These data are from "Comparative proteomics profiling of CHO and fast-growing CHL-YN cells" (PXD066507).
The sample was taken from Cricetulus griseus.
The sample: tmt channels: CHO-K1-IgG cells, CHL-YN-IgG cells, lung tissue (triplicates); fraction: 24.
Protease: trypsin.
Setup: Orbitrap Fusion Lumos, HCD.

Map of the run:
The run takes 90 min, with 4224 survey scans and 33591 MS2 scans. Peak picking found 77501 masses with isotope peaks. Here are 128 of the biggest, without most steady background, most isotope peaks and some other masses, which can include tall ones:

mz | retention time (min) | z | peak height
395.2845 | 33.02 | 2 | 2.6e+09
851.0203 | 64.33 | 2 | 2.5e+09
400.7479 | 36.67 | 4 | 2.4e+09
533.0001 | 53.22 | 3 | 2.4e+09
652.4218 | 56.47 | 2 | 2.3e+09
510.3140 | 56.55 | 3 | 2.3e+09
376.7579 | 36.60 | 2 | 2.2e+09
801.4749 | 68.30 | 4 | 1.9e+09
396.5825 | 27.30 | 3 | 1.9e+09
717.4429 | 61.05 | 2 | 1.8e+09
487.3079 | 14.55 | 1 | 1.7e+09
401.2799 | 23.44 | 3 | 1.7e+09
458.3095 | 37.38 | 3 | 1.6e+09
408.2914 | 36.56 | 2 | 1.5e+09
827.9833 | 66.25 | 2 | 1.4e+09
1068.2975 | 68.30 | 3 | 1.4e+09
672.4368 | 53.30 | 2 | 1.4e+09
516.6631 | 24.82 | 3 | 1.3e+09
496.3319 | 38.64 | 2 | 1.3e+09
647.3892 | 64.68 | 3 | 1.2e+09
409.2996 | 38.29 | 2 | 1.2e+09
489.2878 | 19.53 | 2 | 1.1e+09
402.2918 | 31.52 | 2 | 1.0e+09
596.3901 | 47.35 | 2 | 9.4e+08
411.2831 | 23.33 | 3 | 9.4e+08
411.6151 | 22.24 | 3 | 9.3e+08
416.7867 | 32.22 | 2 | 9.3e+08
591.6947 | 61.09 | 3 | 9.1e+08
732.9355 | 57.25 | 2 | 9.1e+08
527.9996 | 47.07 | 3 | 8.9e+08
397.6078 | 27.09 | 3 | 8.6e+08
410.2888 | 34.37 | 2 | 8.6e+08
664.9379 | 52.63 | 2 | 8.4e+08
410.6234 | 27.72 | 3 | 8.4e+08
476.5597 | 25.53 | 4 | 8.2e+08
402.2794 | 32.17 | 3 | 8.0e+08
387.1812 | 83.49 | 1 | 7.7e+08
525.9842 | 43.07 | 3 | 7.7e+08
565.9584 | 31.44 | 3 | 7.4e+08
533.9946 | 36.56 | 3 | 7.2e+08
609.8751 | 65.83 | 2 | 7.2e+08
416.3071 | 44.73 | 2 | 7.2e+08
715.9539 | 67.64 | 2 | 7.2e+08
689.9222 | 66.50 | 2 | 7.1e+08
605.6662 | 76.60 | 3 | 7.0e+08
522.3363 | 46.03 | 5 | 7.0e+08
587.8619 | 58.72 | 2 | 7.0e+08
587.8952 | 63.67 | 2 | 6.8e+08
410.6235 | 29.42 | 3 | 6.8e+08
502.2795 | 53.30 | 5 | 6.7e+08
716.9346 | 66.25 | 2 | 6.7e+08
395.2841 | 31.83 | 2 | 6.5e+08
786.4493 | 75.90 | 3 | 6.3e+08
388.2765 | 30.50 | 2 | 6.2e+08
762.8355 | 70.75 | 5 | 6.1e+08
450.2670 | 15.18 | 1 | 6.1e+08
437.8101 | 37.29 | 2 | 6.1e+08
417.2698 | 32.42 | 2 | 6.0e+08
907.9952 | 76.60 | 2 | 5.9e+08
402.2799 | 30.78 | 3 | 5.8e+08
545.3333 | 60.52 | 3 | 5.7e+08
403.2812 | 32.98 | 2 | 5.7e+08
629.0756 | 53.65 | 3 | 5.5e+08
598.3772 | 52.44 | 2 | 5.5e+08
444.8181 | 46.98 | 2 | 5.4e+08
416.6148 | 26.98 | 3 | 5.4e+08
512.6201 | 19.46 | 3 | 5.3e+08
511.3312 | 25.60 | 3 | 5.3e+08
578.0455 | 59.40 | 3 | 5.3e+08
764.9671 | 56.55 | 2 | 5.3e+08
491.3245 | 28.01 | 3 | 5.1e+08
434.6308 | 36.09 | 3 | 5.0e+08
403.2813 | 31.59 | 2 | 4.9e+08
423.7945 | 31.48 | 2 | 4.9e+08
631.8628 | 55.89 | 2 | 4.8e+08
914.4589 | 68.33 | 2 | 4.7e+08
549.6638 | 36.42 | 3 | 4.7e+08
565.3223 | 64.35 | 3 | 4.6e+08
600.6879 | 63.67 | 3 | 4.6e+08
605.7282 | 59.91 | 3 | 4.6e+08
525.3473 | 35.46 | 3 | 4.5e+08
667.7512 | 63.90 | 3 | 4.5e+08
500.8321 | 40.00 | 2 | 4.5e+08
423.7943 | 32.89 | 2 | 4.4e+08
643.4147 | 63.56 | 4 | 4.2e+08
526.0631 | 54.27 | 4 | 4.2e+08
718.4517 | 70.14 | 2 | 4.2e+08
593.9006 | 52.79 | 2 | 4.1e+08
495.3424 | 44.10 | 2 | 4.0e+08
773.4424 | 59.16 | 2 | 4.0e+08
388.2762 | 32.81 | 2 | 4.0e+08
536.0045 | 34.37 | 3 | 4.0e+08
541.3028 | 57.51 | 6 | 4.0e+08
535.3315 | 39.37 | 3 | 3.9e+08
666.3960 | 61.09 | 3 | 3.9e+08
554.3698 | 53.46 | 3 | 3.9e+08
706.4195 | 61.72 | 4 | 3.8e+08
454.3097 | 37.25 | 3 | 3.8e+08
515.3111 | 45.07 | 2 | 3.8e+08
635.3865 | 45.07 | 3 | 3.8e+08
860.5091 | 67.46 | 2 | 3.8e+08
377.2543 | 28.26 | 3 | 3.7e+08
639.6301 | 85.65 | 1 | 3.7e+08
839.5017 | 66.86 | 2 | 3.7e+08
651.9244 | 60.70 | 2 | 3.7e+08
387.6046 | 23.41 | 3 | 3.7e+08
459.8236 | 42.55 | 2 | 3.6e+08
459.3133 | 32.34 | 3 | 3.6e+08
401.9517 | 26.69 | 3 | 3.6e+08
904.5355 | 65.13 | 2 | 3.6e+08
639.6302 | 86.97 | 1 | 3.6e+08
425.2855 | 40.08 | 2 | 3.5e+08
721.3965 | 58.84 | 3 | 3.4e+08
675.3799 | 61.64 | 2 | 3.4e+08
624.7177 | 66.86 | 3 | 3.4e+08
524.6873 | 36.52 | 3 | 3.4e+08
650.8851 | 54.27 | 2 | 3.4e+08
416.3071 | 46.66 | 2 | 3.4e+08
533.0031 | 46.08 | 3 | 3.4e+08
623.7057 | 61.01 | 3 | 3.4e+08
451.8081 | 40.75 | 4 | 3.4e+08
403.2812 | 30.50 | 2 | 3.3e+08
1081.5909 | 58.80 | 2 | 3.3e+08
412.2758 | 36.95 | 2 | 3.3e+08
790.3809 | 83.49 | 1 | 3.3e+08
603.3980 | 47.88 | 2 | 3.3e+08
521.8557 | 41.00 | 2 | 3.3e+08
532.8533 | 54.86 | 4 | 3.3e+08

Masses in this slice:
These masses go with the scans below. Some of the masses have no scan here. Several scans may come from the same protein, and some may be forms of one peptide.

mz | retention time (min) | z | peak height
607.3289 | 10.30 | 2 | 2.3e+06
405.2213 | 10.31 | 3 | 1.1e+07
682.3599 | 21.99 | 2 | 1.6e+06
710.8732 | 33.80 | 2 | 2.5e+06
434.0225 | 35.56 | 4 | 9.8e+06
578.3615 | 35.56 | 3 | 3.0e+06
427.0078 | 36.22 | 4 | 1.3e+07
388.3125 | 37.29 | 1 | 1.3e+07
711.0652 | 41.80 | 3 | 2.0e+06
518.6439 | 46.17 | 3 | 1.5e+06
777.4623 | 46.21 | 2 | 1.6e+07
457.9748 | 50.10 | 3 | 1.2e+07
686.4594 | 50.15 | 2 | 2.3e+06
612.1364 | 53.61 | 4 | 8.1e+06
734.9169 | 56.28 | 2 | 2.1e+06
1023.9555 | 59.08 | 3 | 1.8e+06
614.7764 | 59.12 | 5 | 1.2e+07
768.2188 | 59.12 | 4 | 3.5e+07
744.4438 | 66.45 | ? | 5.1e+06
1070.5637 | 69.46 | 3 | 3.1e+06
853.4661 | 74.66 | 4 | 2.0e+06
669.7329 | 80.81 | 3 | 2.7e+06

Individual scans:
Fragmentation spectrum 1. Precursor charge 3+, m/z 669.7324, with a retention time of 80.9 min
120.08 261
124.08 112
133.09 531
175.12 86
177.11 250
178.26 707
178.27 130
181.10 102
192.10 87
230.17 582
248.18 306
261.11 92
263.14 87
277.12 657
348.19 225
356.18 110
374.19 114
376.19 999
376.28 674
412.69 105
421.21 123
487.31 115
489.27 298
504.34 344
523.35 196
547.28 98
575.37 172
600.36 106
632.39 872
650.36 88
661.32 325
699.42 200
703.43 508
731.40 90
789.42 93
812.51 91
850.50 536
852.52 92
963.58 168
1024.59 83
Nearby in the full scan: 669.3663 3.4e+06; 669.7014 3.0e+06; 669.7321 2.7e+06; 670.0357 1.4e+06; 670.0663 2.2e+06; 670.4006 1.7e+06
Match: [TMT6plex]-LQEVIETFLSLEK[TMT6plex]
Chance of being right: 60%
Protein: 26S proteasome non-ATPase regulatory subunit 12 (Psmd12, G3HCS4), if the peptide is right
Labelled peaks: 120.08 imm F, 230.17 whole tag, 376.28 y1, 487.31 y2-H2O, 600.36 b3, 699.42 b4, 812.51 b5, 1024.59 b7-H2O

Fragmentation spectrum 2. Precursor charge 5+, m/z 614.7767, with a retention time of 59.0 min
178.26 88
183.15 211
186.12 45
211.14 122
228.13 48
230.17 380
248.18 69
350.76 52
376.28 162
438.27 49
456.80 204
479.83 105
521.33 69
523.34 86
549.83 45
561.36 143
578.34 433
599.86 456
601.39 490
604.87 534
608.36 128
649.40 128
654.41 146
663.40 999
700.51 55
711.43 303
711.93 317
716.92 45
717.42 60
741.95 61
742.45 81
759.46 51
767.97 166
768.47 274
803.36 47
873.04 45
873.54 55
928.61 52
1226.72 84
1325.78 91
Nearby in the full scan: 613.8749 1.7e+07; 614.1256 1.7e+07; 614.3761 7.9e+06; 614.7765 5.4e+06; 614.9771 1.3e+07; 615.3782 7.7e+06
Match: [TMT6plex]-LK[TMT6plex]PDEGGAVPILNVSYK[TMT6plex]PQK[TMT6plex]
Chance of being right: 99%
Protein: ATP-binding cassette sub-family E member 1 (H671_3g9711, A0A061I9K1)
Labelled peaks: 183.15 internal PI-CO, 211.14 internal PI, 228.13 internal LN, 230.17 whole tag, 350.76 b2 2+, 376.28 y1, 438.27 internal PILN, 456.80 b4 2+, 479.83 y4 2+, 521.33 b5 2+, 549.83 b6 2+, 561.36 y5 2+, 578.34 b7 2+, 601.39 y3, 604.87 y6 2+, 608.36 internal SYK[TMT6plex], 654.41 y7 2+, 663.40 b9 2+, 700.51 b2, 711.43 y8 2+, 711.93 y8 2+ M+1, 759.46 b11-H2O 2+, 767.97 y9 2+, 768.47 b11 2+, 873.04 y11 2+, 873.54 y11 2+ M+1, 1226.72 b8, 1325.78 b9

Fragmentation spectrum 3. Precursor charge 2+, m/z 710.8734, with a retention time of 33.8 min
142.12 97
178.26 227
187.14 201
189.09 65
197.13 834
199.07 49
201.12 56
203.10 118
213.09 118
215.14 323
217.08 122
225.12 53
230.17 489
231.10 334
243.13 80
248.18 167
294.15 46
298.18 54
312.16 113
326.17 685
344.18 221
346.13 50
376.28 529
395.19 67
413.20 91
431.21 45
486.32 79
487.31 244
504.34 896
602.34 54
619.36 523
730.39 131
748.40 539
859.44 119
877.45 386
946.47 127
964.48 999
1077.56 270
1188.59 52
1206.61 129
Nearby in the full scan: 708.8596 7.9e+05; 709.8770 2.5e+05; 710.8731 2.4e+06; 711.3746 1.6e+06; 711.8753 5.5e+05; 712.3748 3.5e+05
Match: ITELSEEDQK[TMT6plex]
Chance of being right: 99%
Protein: Nucleolar GTP-binding protein 1 (Gtpbp4, G3GR93)
Labelled peaks: 187.14 a2, 189.09 internal SE-CO, 197.13 b2-H2O, 199.07 internal SE-H2O, 201.12 internal LS, 203.10 internal TE-CO, 213.09 internal TE-H2O, 215.14 b2, 217.08 internal SE, 225.12 internal EL-H2O, 230.17 whole tag, 231.10 internal TE, 243.13 internal EL, 326.17 b3-H2O, 344.18 b3, 346.13 internal SEE, 376.28 y1, 431.21 internal TELS, 486.32 y2-H2O, 487.31 y2-NH3, 504.34 y2, 602.34 y3-NH3, 619.36 y3, 730.39 y4-H2O, 748.40 y4, 859.44 y5-H2O, 877.45 y5, 946.47 y6-H2O, 964.48 y6, 1077.56 y7, 1188.59 y8-H2O, 1206.61 y8

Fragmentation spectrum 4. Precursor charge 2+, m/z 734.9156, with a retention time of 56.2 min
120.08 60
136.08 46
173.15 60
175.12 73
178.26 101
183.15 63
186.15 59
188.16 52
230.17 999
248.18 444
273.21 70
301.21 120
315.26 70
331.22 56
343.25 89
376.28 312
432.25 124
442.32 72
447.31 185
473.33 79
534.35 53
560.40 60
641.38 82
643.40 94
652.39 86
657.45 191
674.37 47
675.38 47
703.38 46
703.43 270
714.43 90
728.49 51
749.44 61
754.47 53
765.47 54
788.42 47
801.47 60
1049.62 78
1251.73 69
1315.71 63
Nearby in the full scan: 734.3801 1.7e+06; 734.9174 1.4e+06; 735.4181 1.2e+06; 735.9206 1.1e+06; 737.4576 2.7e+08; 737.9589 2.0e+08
Match: [TMT6plex]-AMIENFSAK[TMT6plex]
Chance of being right: 99%
Protein: a variant or close relative of Rho GTPase-activating protein 4 (H671_xg20130, A0A061I0V3)
Labelled peaks: 120.08 imm F, 230.17 whole tag, 273.21 a1, 301.21 b1, 376.28 y1, 432.25 b2, 447.31 y2, 534.35 y3, 674.37 b4, 788.42 b5

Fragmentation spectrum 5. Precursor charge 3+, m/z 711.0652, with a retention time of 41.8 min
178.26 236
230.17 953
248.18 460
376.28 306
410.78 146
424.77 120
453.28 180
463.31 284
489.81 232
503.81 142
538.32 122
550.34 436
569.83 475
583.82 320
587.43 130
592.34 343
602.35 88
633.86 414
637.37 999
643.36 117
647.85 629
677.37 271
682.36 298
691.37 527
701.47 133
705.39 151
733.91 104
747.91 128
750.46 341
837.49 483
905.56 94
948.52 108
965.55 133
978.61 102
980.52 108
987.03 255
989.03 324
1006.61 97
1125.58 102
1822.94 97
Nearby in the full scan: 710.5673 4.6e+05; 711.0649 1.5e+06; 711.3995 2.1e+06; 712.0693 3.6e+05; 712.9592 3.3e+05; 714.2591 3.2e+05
Match: [TMT6plex]-K[TMT6plex]NFGTC[Carbamidomethyl]QSLSSSK[TMT6plex]
Chance of being right: 99%
Protein: Dipeptidyl peptidase 2 (Dpp7, G3IN86)
Labelled peaks: 230.17 whole tag, 376.28 y1, 424.77 b3 2+, 453.28 b4 2+, 463.31 y2, 503.81 b5 2+, 550.34 y3, 583.82 b6 2+, 587.43 b1, 637.37 y4, 647.85 b7 2+, 682.36 b8-H2O 2+, 691.37 b8 2+, 701.47 b2, 705.39 precursor-NH3 3+, 747.91 b9 2+, 750.46 y5, 837.49 y6, 905.56 b4, 948.52 y7-NH3, 965.55 y7, 978.61 a5, 1006.61 b5, 1125.58 y8

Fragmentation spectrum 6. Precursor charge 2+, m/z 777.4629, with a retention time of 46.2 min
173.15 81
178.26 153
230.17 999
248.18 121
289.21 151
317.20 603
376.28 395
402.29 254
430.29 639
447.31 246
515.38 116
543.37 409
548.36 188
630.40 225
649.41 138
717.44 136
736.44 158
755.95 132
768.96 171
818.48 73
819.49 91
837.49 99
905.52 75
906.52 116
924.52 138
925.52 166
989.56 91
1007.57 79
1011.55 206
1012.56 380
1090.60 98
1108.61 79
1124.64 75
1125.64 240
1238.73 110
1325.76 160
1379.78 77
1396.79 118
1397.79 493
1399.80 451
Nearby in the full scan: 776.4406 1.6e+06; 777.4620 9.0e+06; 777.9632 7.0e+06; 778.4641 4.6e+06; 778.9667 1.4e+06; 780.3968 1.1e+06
Match: [TMT6plex]-SLLSSTSTTAK[TMT6plex]
Chance of being right: 99%
Protein: Protein phosphatase 1 regulatory subunit (A0A8C2MD94)
Labelled peaks: 230.17 whole tag, 289.21 a1, 317.20 b1, 376.28 y1, 402.29 a2, 430.29 b2, 447.31 y2, 515.38 a3, 543.37 b3, 548.36 y3, 630.40 b4, 649.41 y4, 717.44 b5, 736.44 y5, 818.48 b6, 819.49 y6-H2O, 837.49 y6, 905.52 b7, 906.52 y7-H2O, 924.52 y7, 1011.55 y8, 1124.64 y9

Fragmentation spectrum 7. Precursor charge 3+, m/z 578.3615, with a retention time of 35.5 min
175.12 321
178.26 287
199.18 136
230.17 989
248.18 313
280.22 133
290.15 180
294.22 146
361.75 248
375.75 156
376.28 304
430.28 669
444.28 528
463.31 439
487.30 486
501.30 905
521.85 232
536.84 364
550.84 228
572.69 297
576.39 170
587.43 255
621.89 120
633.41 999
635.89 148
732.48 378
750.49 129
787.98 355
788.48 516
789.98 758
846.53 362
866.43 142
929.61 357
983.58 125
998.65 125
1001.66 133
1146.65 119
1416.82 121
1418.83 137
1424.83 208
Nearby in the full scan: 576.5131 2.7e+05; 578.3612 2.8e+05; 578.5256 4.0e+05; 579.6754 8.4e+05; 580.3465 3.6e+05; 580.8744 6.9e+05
Match: [TMT6plex]-K[TMT6plex]YHNVGLSK[TMT6plex]
Chance of being right: 99%
Protein: Heterogeneous nuclear ribonucleoprotein D0 (Hnrnpd, A0A8C2M4Z4)
Labelled peaks: 230.17 whole tag, 294.22 b1 2+, 375.75 b2 2+, 376.28 y1, 444.28 b3 2+, 463.31 y2, 501.30 b4 2+, 550.84 b5 2+, 572.69 precursor-NH3 3+, 576.39 y3, 587.43 b1, 633.41 y4, 635.89 b7 2+, 732.48 y5, 750.49 b2, 846.53 y6, 983.58 y7, 1146.65 y8

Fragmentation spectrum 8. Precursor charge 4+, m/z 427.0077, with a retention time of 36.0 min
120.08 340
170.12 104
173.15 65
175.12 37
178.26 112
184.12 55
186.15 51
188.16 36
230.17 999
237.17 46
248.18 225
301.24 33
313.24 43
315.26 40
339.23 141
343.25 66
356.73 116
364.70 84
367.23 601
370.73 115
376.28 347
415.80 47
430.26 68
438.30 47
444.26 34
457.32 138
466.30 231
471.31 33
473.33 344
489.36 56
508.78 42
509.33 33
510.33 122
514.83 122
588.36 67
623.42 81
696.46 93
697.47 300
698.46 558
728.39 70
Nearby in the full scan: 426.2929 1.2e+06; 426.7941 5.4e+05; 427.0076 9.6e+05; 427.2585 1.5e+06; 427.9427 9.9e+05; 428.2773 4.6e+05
Match: [TMT6plex]-HVFDM[Oxidation]K[TMT6plex]PK[TMT6plex]
Chance of being right: 99%
Protein: Nucleolar GTP-binding protein 1 (Gtpbp4, G3GR93)
Labelled peaks: 120.08 imm F, 184.12 b1 2+, 230.17 whole tag, 237.17 y2 2+, 339.23 a1, 364.70 b4 2+, 367.23 b1, 376.28 y1, 415.80 y3 2+, 438.30 a2, 466.30 b2, 473.33 y2, 728.39 b4

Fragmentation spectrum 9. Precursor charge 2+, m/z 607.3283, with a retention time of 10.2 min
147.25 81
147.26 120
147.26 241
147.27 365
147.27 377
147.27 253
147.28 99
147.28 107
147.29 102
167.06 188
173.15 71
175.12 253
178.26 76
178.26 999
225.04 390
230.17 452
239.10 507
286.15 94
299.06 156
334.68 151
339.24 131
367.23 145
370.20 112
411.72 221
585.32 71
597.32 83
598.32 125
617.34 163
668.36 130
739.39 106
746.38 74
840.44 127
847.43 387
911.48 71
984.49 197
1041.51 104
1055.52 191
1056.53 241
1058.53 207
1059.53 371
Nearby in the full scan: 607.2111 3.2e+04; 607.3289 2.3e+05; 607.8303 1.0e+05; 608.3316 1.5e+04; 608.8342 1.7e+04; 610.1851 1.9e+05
Match: [TMT6plex]-HTEAATAQR
Chance of being right: 99%
Protein: Heterogeneous nuclear ribonucleoprotein D0 (Hnrnpd, A0A8C2M4Z4)
Labelled peaks: 175.12 y1, 230.17 whole tag, 286.15 y2-NH3, 334.68 b4 2+, 339.24 a1, 367.23 b1, 370.20 b5 2+, 411.72 b6-H2O 2+, 597.32 b3, 598.32 precursor-H2O 2+, 617.34 y6, 668.36 b4, 739.39 b5, 746.38 y7, 840.44 b6, 847.43 y8, 911.48 b7

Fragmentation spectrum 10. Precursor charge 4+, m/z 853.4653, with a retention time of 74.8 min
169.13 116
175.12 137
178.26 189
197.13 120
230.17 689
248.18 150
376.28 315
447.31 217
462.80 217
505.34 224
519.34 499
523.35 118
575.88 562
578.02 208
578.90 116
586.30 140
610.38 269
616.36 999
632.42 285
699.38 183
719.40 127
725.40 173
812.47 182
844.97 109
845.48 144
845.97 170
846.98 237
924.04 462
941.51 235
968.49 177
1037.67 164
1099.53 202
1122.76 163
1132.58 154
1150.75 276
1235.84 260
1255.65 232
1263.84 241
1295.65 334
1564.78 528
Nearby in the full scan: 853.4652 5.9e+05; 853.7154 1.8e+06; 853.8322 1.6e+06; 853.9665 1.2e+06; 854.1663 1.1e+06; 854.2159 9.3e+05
Match: [TMT6plex]-QK[TMT6plex]PNLGK[TMT6plex]YDDPPDWQEILTYFR
Chance of being right: 90%
Protein: ATP-binding cassette sub-family E member 1 (H671_3g9711, A0A061I9K1)
Labelled peaks: 175.12 y1, 230.17 whole tag, 578.02 b9 3+, 586.30 y4, 616.36 b10 3+, 699.38 y5, 719.40 b13 3+, 812.47 y6, 924.04 b10 2+, 941.51 y7, 1255.65 y9, 1564.78 y12

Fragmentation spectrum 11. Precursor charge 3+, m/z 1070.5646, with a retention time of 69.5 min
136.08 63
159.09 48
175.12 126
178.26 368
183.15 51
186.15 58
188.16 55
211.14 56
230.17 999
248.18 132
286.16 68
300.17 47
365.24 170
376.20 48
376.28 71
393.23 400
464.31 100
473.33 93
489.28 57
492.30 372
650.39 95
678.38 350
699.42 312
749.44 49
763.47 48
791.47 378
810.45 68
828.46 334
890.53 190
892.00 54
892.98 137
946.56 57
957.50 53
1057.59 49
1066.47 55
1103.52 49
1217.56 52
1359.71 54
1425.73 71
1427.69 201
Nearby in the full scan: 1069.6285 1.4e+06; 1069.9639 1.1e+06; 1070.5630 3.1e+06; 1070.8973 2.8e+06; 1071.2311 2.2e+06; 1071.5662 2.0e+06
Match: [TMT6plex]-YVWLVYEQDK[TMT6plex]PLNC[Carbamidomethyl]DEPILSNR
Chance of being right: 99%
Protein: Phosphatidylethanolamine-binding protein 1 (Pebp1, A0A8C2MPJ6)
Labelled peaks: 136.08 imm Y, 159.09 imm W, 175.12 y1, 183.15 internal PL-CO, 211.14 internal PL, 230.17 whole tag, 286.16 internal VW, 300.17 internal WL, 365.24 a1, 376.20 y3, 393.23 b1, 464.31 a2, 489.28 y4, 492.30 b2, 650.39 a3, 678.38 b3, 699.42 y6, 763.47 a4, 791.47 b4, 810.45 y7-H2O, 828.46 y7, 890.53 b5, 892.00 b10 2+, 892.98 y13 2+, 1103.52 y9, 1217.56 y10, 1425.73 b9, 1427.69 y12

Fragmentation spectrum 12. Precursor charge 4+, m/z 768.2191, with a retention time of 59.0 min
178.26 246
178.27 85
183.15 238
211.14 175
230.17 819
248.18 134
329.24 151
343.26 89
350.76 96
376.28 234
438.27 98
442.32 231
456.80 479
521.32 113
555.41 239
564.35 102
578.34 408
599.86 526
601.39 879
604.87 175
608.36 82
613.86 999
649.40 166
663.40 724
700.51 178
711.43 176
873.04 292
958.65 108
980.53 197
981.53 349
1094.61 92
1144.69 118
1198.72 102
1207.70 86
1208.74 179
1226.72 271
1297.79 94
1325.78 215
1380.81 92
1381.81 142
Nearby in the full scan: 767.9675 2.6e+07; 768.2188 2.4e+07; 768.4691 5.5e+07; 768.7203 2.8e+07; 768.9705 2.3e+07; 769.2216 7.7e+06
The same neutral mass as scan 2, at another charge and at about the same time. Recurring here: scan 2's b8, b9, b9 2+, y1, y3, y6 2+, y8 2+ and y11 2+.
Match: [TMT6plex]-LK[TMT6plex]PDEGGAVPILNVSYK[TMT6plex]PQK[TMT6plex]
Chance of being right: 99%
Protein: ATP-binding cassette sub-family E member 1 (H671_3g9711, A0A061I9K1)
Labelled peaks: 183.15 internal PI-CO, 211.14 internal PI, 230.17 whole tag, 343.26 b1, 350.76 b2 2+, 376.28 y1, 438.27 internal PILN, 456.80 b4 2+, 521.32 b5 2+, 578.34 b7 2+, 601.39 y3, 604.87 y6 2+, 608.36 internal SYK[TMT6plex], 613.86 b8 2+, 663.40 b9 2+, 700.51 b2, 711.43 y8 2+, 873.04 y11 2+, 958.65 y4, 1198.72 a8, 1208.74 y6, 1226.72 b8, 1297.79 a9, 1325.78 b9

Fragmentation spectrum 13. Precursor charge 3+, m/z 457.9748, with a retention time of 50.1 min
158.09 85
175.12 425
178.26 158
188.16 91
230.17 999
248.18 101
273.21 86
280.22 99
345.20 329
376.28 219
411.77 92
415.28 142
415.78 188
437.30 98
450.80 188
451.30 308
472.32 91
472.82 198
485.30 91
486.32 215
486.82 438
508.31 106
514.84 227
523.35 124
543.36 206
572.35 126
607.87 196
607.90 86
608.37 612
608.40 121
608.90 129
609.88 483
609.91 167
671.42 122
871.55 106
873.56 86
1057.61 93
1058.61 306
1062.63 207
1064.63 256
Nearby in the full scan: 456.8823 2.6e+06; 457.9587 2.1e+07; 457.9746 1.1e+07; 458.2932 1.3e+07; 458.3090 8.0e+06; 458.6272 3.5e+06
Match: [TMT6plex]-K[TMT6plex]LEAALIR
Chance of being right: 99%
Protein: Dipeptidyl peptidase 2 (Dpp7, G3IN86)
Labelled peaks: 158.09 y1-NH3, 175.12 y1, 230.17 whole tag, 415.28 b3 2+, 450.80 b4 2+, 472.32 y4, 486.32 b5 2+, 543.36 y5

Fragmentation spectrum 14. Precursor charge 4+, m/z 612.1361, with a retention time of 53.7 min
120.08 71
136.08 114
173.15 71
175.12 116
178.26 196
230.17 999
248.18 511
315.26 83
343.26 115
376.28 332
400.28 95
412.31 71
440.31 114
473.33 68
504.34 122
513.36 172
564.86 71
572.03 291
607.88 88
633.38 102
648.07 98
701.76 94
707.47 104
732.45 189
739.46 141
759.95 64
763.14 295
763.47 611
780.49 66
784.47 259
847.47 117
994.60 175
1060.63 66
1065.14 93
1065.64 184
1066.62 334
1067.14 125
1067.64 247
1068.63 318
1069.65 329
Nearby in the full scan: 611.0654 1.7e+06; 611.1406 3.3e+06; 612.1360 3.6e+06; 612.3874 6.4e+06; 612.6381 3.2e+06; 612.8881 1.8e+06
Match: [TMT6plex]-INK[TMT6plex]LNSIK[TMT6plex]DVEQK[TMT6plex]
Chance of being right: 99%
Protein: ATP-binding cassette sub-family E member 1 (H671_3g9711, A0A061I9K1)
Labelled peaks: 230.17 whole tag, 315.26 a1, 343.26 b1, 376.28 y1, 504.34 y2, 564.86 b6 2+, 572.03 b9 3+, 607.88 precursor-NH3 4+, 633.38 y3, 648.07 b11 3+, 701.76 y12 3+, 732.45 y4, 759.95 y9 2+, 847.47 y5

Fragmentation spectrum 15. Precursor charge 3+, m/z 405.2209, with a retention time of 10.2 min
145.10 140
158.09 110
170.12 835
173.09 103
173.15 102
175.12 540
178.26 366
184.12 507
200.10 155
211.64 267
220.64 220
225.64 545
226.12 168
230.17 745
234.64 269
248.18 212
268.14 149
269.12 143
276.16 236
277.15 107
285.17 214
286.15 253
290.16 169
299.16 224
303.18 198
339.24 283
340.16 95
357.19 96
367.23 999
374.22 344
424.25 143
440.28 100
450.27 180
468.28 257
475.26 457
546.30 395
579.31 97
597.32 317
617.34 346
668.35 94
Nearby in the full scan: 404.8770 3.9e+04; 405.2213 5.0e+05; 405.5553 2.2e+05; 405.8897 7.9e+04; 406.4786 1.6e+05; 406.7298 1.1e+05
Same neutral mass as scan 9, in a different charge state and at about the same time. The peaks in common include that scan's b1, b3, b4, y1 and y6.
Match: [TMT6plex]-HTEAATAQR
Chance of being right: 99%
Protein: Heterogeneous nuclear ribonucleoprotein D0 (Hnrnpd, A0A8C2M4Z4)
Labelled peaks: 145.10 internal AT-CO, 158.09 y1-NH3, 173.09 internal AT, 175.12 y1, 184.12 b1 2+, 200.10 internal AQ, 225.64 b2-H2O 2+, 230.17 whole tag, 234.64 b2 2+, 285.17 y2-H2O, 286.15 y2-NH3, 290.16 b3-H2O 2+, 299.16 b3 2+, 303.18 y2, 339.24 a1, 357.19 y3-NH3, 367.23 b1, 374.22 y3, 440.28 a2, 450.27 b2-H2O, 468.28 b2, 475.26 y4, 546.30 y5, 579.31 b3-H2O, 597.32 b3, 617.34 y6, 668.35 b4

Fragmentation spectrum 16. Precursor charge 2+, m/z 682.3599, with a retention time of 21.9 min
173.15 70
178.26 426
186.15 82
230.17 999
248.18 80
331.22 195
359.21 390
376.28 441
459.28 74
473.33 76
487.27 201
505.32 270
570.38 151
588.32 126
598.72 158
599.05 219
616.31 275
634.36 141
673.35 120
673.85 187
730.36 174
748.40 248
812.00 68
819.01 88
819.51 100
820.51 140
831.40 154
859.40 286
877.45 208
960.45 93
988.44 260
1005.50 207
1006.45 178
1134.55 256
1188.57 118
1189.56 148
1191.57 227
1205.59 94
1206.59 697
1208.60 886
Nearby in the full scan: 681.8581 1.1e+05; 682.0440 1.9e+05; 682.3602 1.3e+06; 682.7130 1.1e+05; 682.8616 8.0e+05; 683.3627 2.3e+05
Match: [TMT6plex]-EQENEEK[TMT6plex]
Chance of being right: 99%
Protein: Protein phosphatase 1 regulatory subunit (A0A8C2MD94)
Labelled peaks: 230.17 whole tag, 331.22 a1, 359.21 b1, 376.28 y1, 459.28 a2, 487.27 b2, 505.32 y2, 588.32 a3, 616.31 b3, 634.36 y3, 673.35 precursor-H2O 2+, 673.85 precursor-NH3 2+, 730.36 b4, 748.40 y4, 831.40 a5, 859.40 b5, 877.45 y5, 960.45 a6, 988.44 b6, 1005.50 y6

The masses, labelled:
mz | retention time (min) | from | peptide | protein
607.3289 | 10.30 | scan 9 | [TMT6plex]-HTEAATAQR | Hnrnpd
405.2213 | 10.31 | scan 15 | [TMT6plex]-HTEAATAQR | Hnrnpd
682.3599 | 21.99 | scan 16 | [TMT6plex]-EQENEEK[TMT6plex] | Protein phosphatase 1 regulatory subunit (A0A8C2MD94)
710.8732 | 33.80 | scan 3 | ITELSEEDQK[TMT6plex] | Gtpbp4
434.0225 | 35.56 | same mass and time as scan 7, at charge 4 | [TMT6plex]-K[TMT6plex]YHNVGLSK[TMT6plex] | Hnrnpd
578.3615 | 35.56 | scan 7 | [TMT6plex]-K[TMT6plex]YHNVGLSK[TMT6plex] | Hnrnpd
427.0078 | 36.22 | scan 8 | [TMT6plex]-HVFDM[Oxidation]K[TMT6plex]PK[TMT6plex] | Gtpbp4
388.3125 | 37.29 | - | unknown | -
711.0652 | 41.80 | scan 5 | [TMT6plex]-K[TMT6plex]NFGTC[Carbamidomethyl]QSLSSSK[TMT6plex] | Dpp7
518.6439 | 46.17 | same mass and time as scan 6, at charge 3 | [TMT6plex]-SLLSSTSTTAK[TMT6plex] | Protein phosphatase 1 regulatory subunit (A0A8C2MD94)
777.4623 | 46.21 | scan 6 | [TMT6plex]-SLLSSTSTTAK[TMT6plex] | Protein phosphatase 1 regulatory subunit (A0A8C2MD94)
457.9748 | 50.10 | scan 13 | [TMT6plex]-K[TMT6plex]LEAALIR | Dpp7
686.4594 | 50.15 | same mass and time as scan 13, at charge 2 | [TMT6plex]-K[TMT6plex]LEAALIR | Dpp7
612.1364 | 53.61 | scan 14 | [TMT6plex]-INK[TMT6plex]LNSIK[TMT6plex]DVEQK[TMT6plex] | ATP-binding cassette sub-family E member 1 (A0A061I9K1)
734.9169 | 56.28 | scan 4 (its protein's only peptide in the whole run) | [TMT6plex]-AMIENFSAK[TMT6plex] | a variant or close relative of Rho GTPase-activating protein 4 (A0A061I0V3) (rests on one peptide)
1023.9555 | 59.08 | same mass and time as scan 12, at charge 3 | [TMT6plex]-LK[TMT6plex]PDEGGAVPILNVSYK[TMT6plex]PQK[TMT6plex] | ATP-binding cassette sub-family E member 1 (A0A061I9K1)
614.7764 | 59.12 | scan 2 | [TMT6plex]-LK[TMT6plex]PDEGGAVPILNVSYK[TMT6plex]PQK[TMT6plex] | ATP-binding cassette sub-family E member 1 (A0A061I9K1)
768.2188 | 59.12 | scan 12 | [TMT6plex]-LK[TMT6plex]PDEGGAVPILNVSYK[TMT6plex]PQK[TMT6plex] | ATP-binding cassette sub-family E member 1 (A0A061I9K1)
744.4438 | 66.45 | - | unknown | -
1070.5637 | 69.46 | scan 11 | [TMT6plex]-YVWLVYEQDK[TMT6plex]PLNC[Carbamidomethyl]DEPILSNR | Pebp1
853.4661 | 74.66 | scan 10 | [TMT6plex]-QK[TMT6plex]PNLGK[TMT6plex]YDDPPDWQEILTYFR | ATP-binding cassette sub-family E member 1 (A0A061I9K1)
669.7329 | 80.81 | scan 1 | [TMT6plex]-LQEVIETFLSLEK[TMT6plex] (uncertain) | Psmd12, if the peptide is right

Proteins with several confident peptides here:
- Scans 2, 10, 12 and 14: 3 peptides of ATP-binding cassette sub-family E member 1 (H671_3g9711, A0A061I9K1). These scans cover residues 182-203, 451-470 and 632-644 of its 654 residues.
- Scans 3 and 8: 2 peptides of Nucleolar GTP-binding protein 1 (Gtpbp4, G3GR93). These scans cover residues 296-305 and 612-619 of its 634 residues.
- Scans 5 and 13: 2 peptides of Dipeptidyl peptidase 2 (Dpp7, G3IN86). These scans cover residues 251-263 and 473-480 of its 506 residues.
- Scans 6 and 16: 2 peptides of Protein phosphatase 1 regulatory subunit (A0A8C2MD94). These scans cover residues 585-595 and 721-727 of its 1031 residues.
- Scans 7, 9 and 15: 2 peptides of Heterogeneous nuclear ribonucleoprotein D0 (Hnrnpd, A0A8C2M4Z4). These scans cover residues 84-92 and 241-249 of its 353 residues.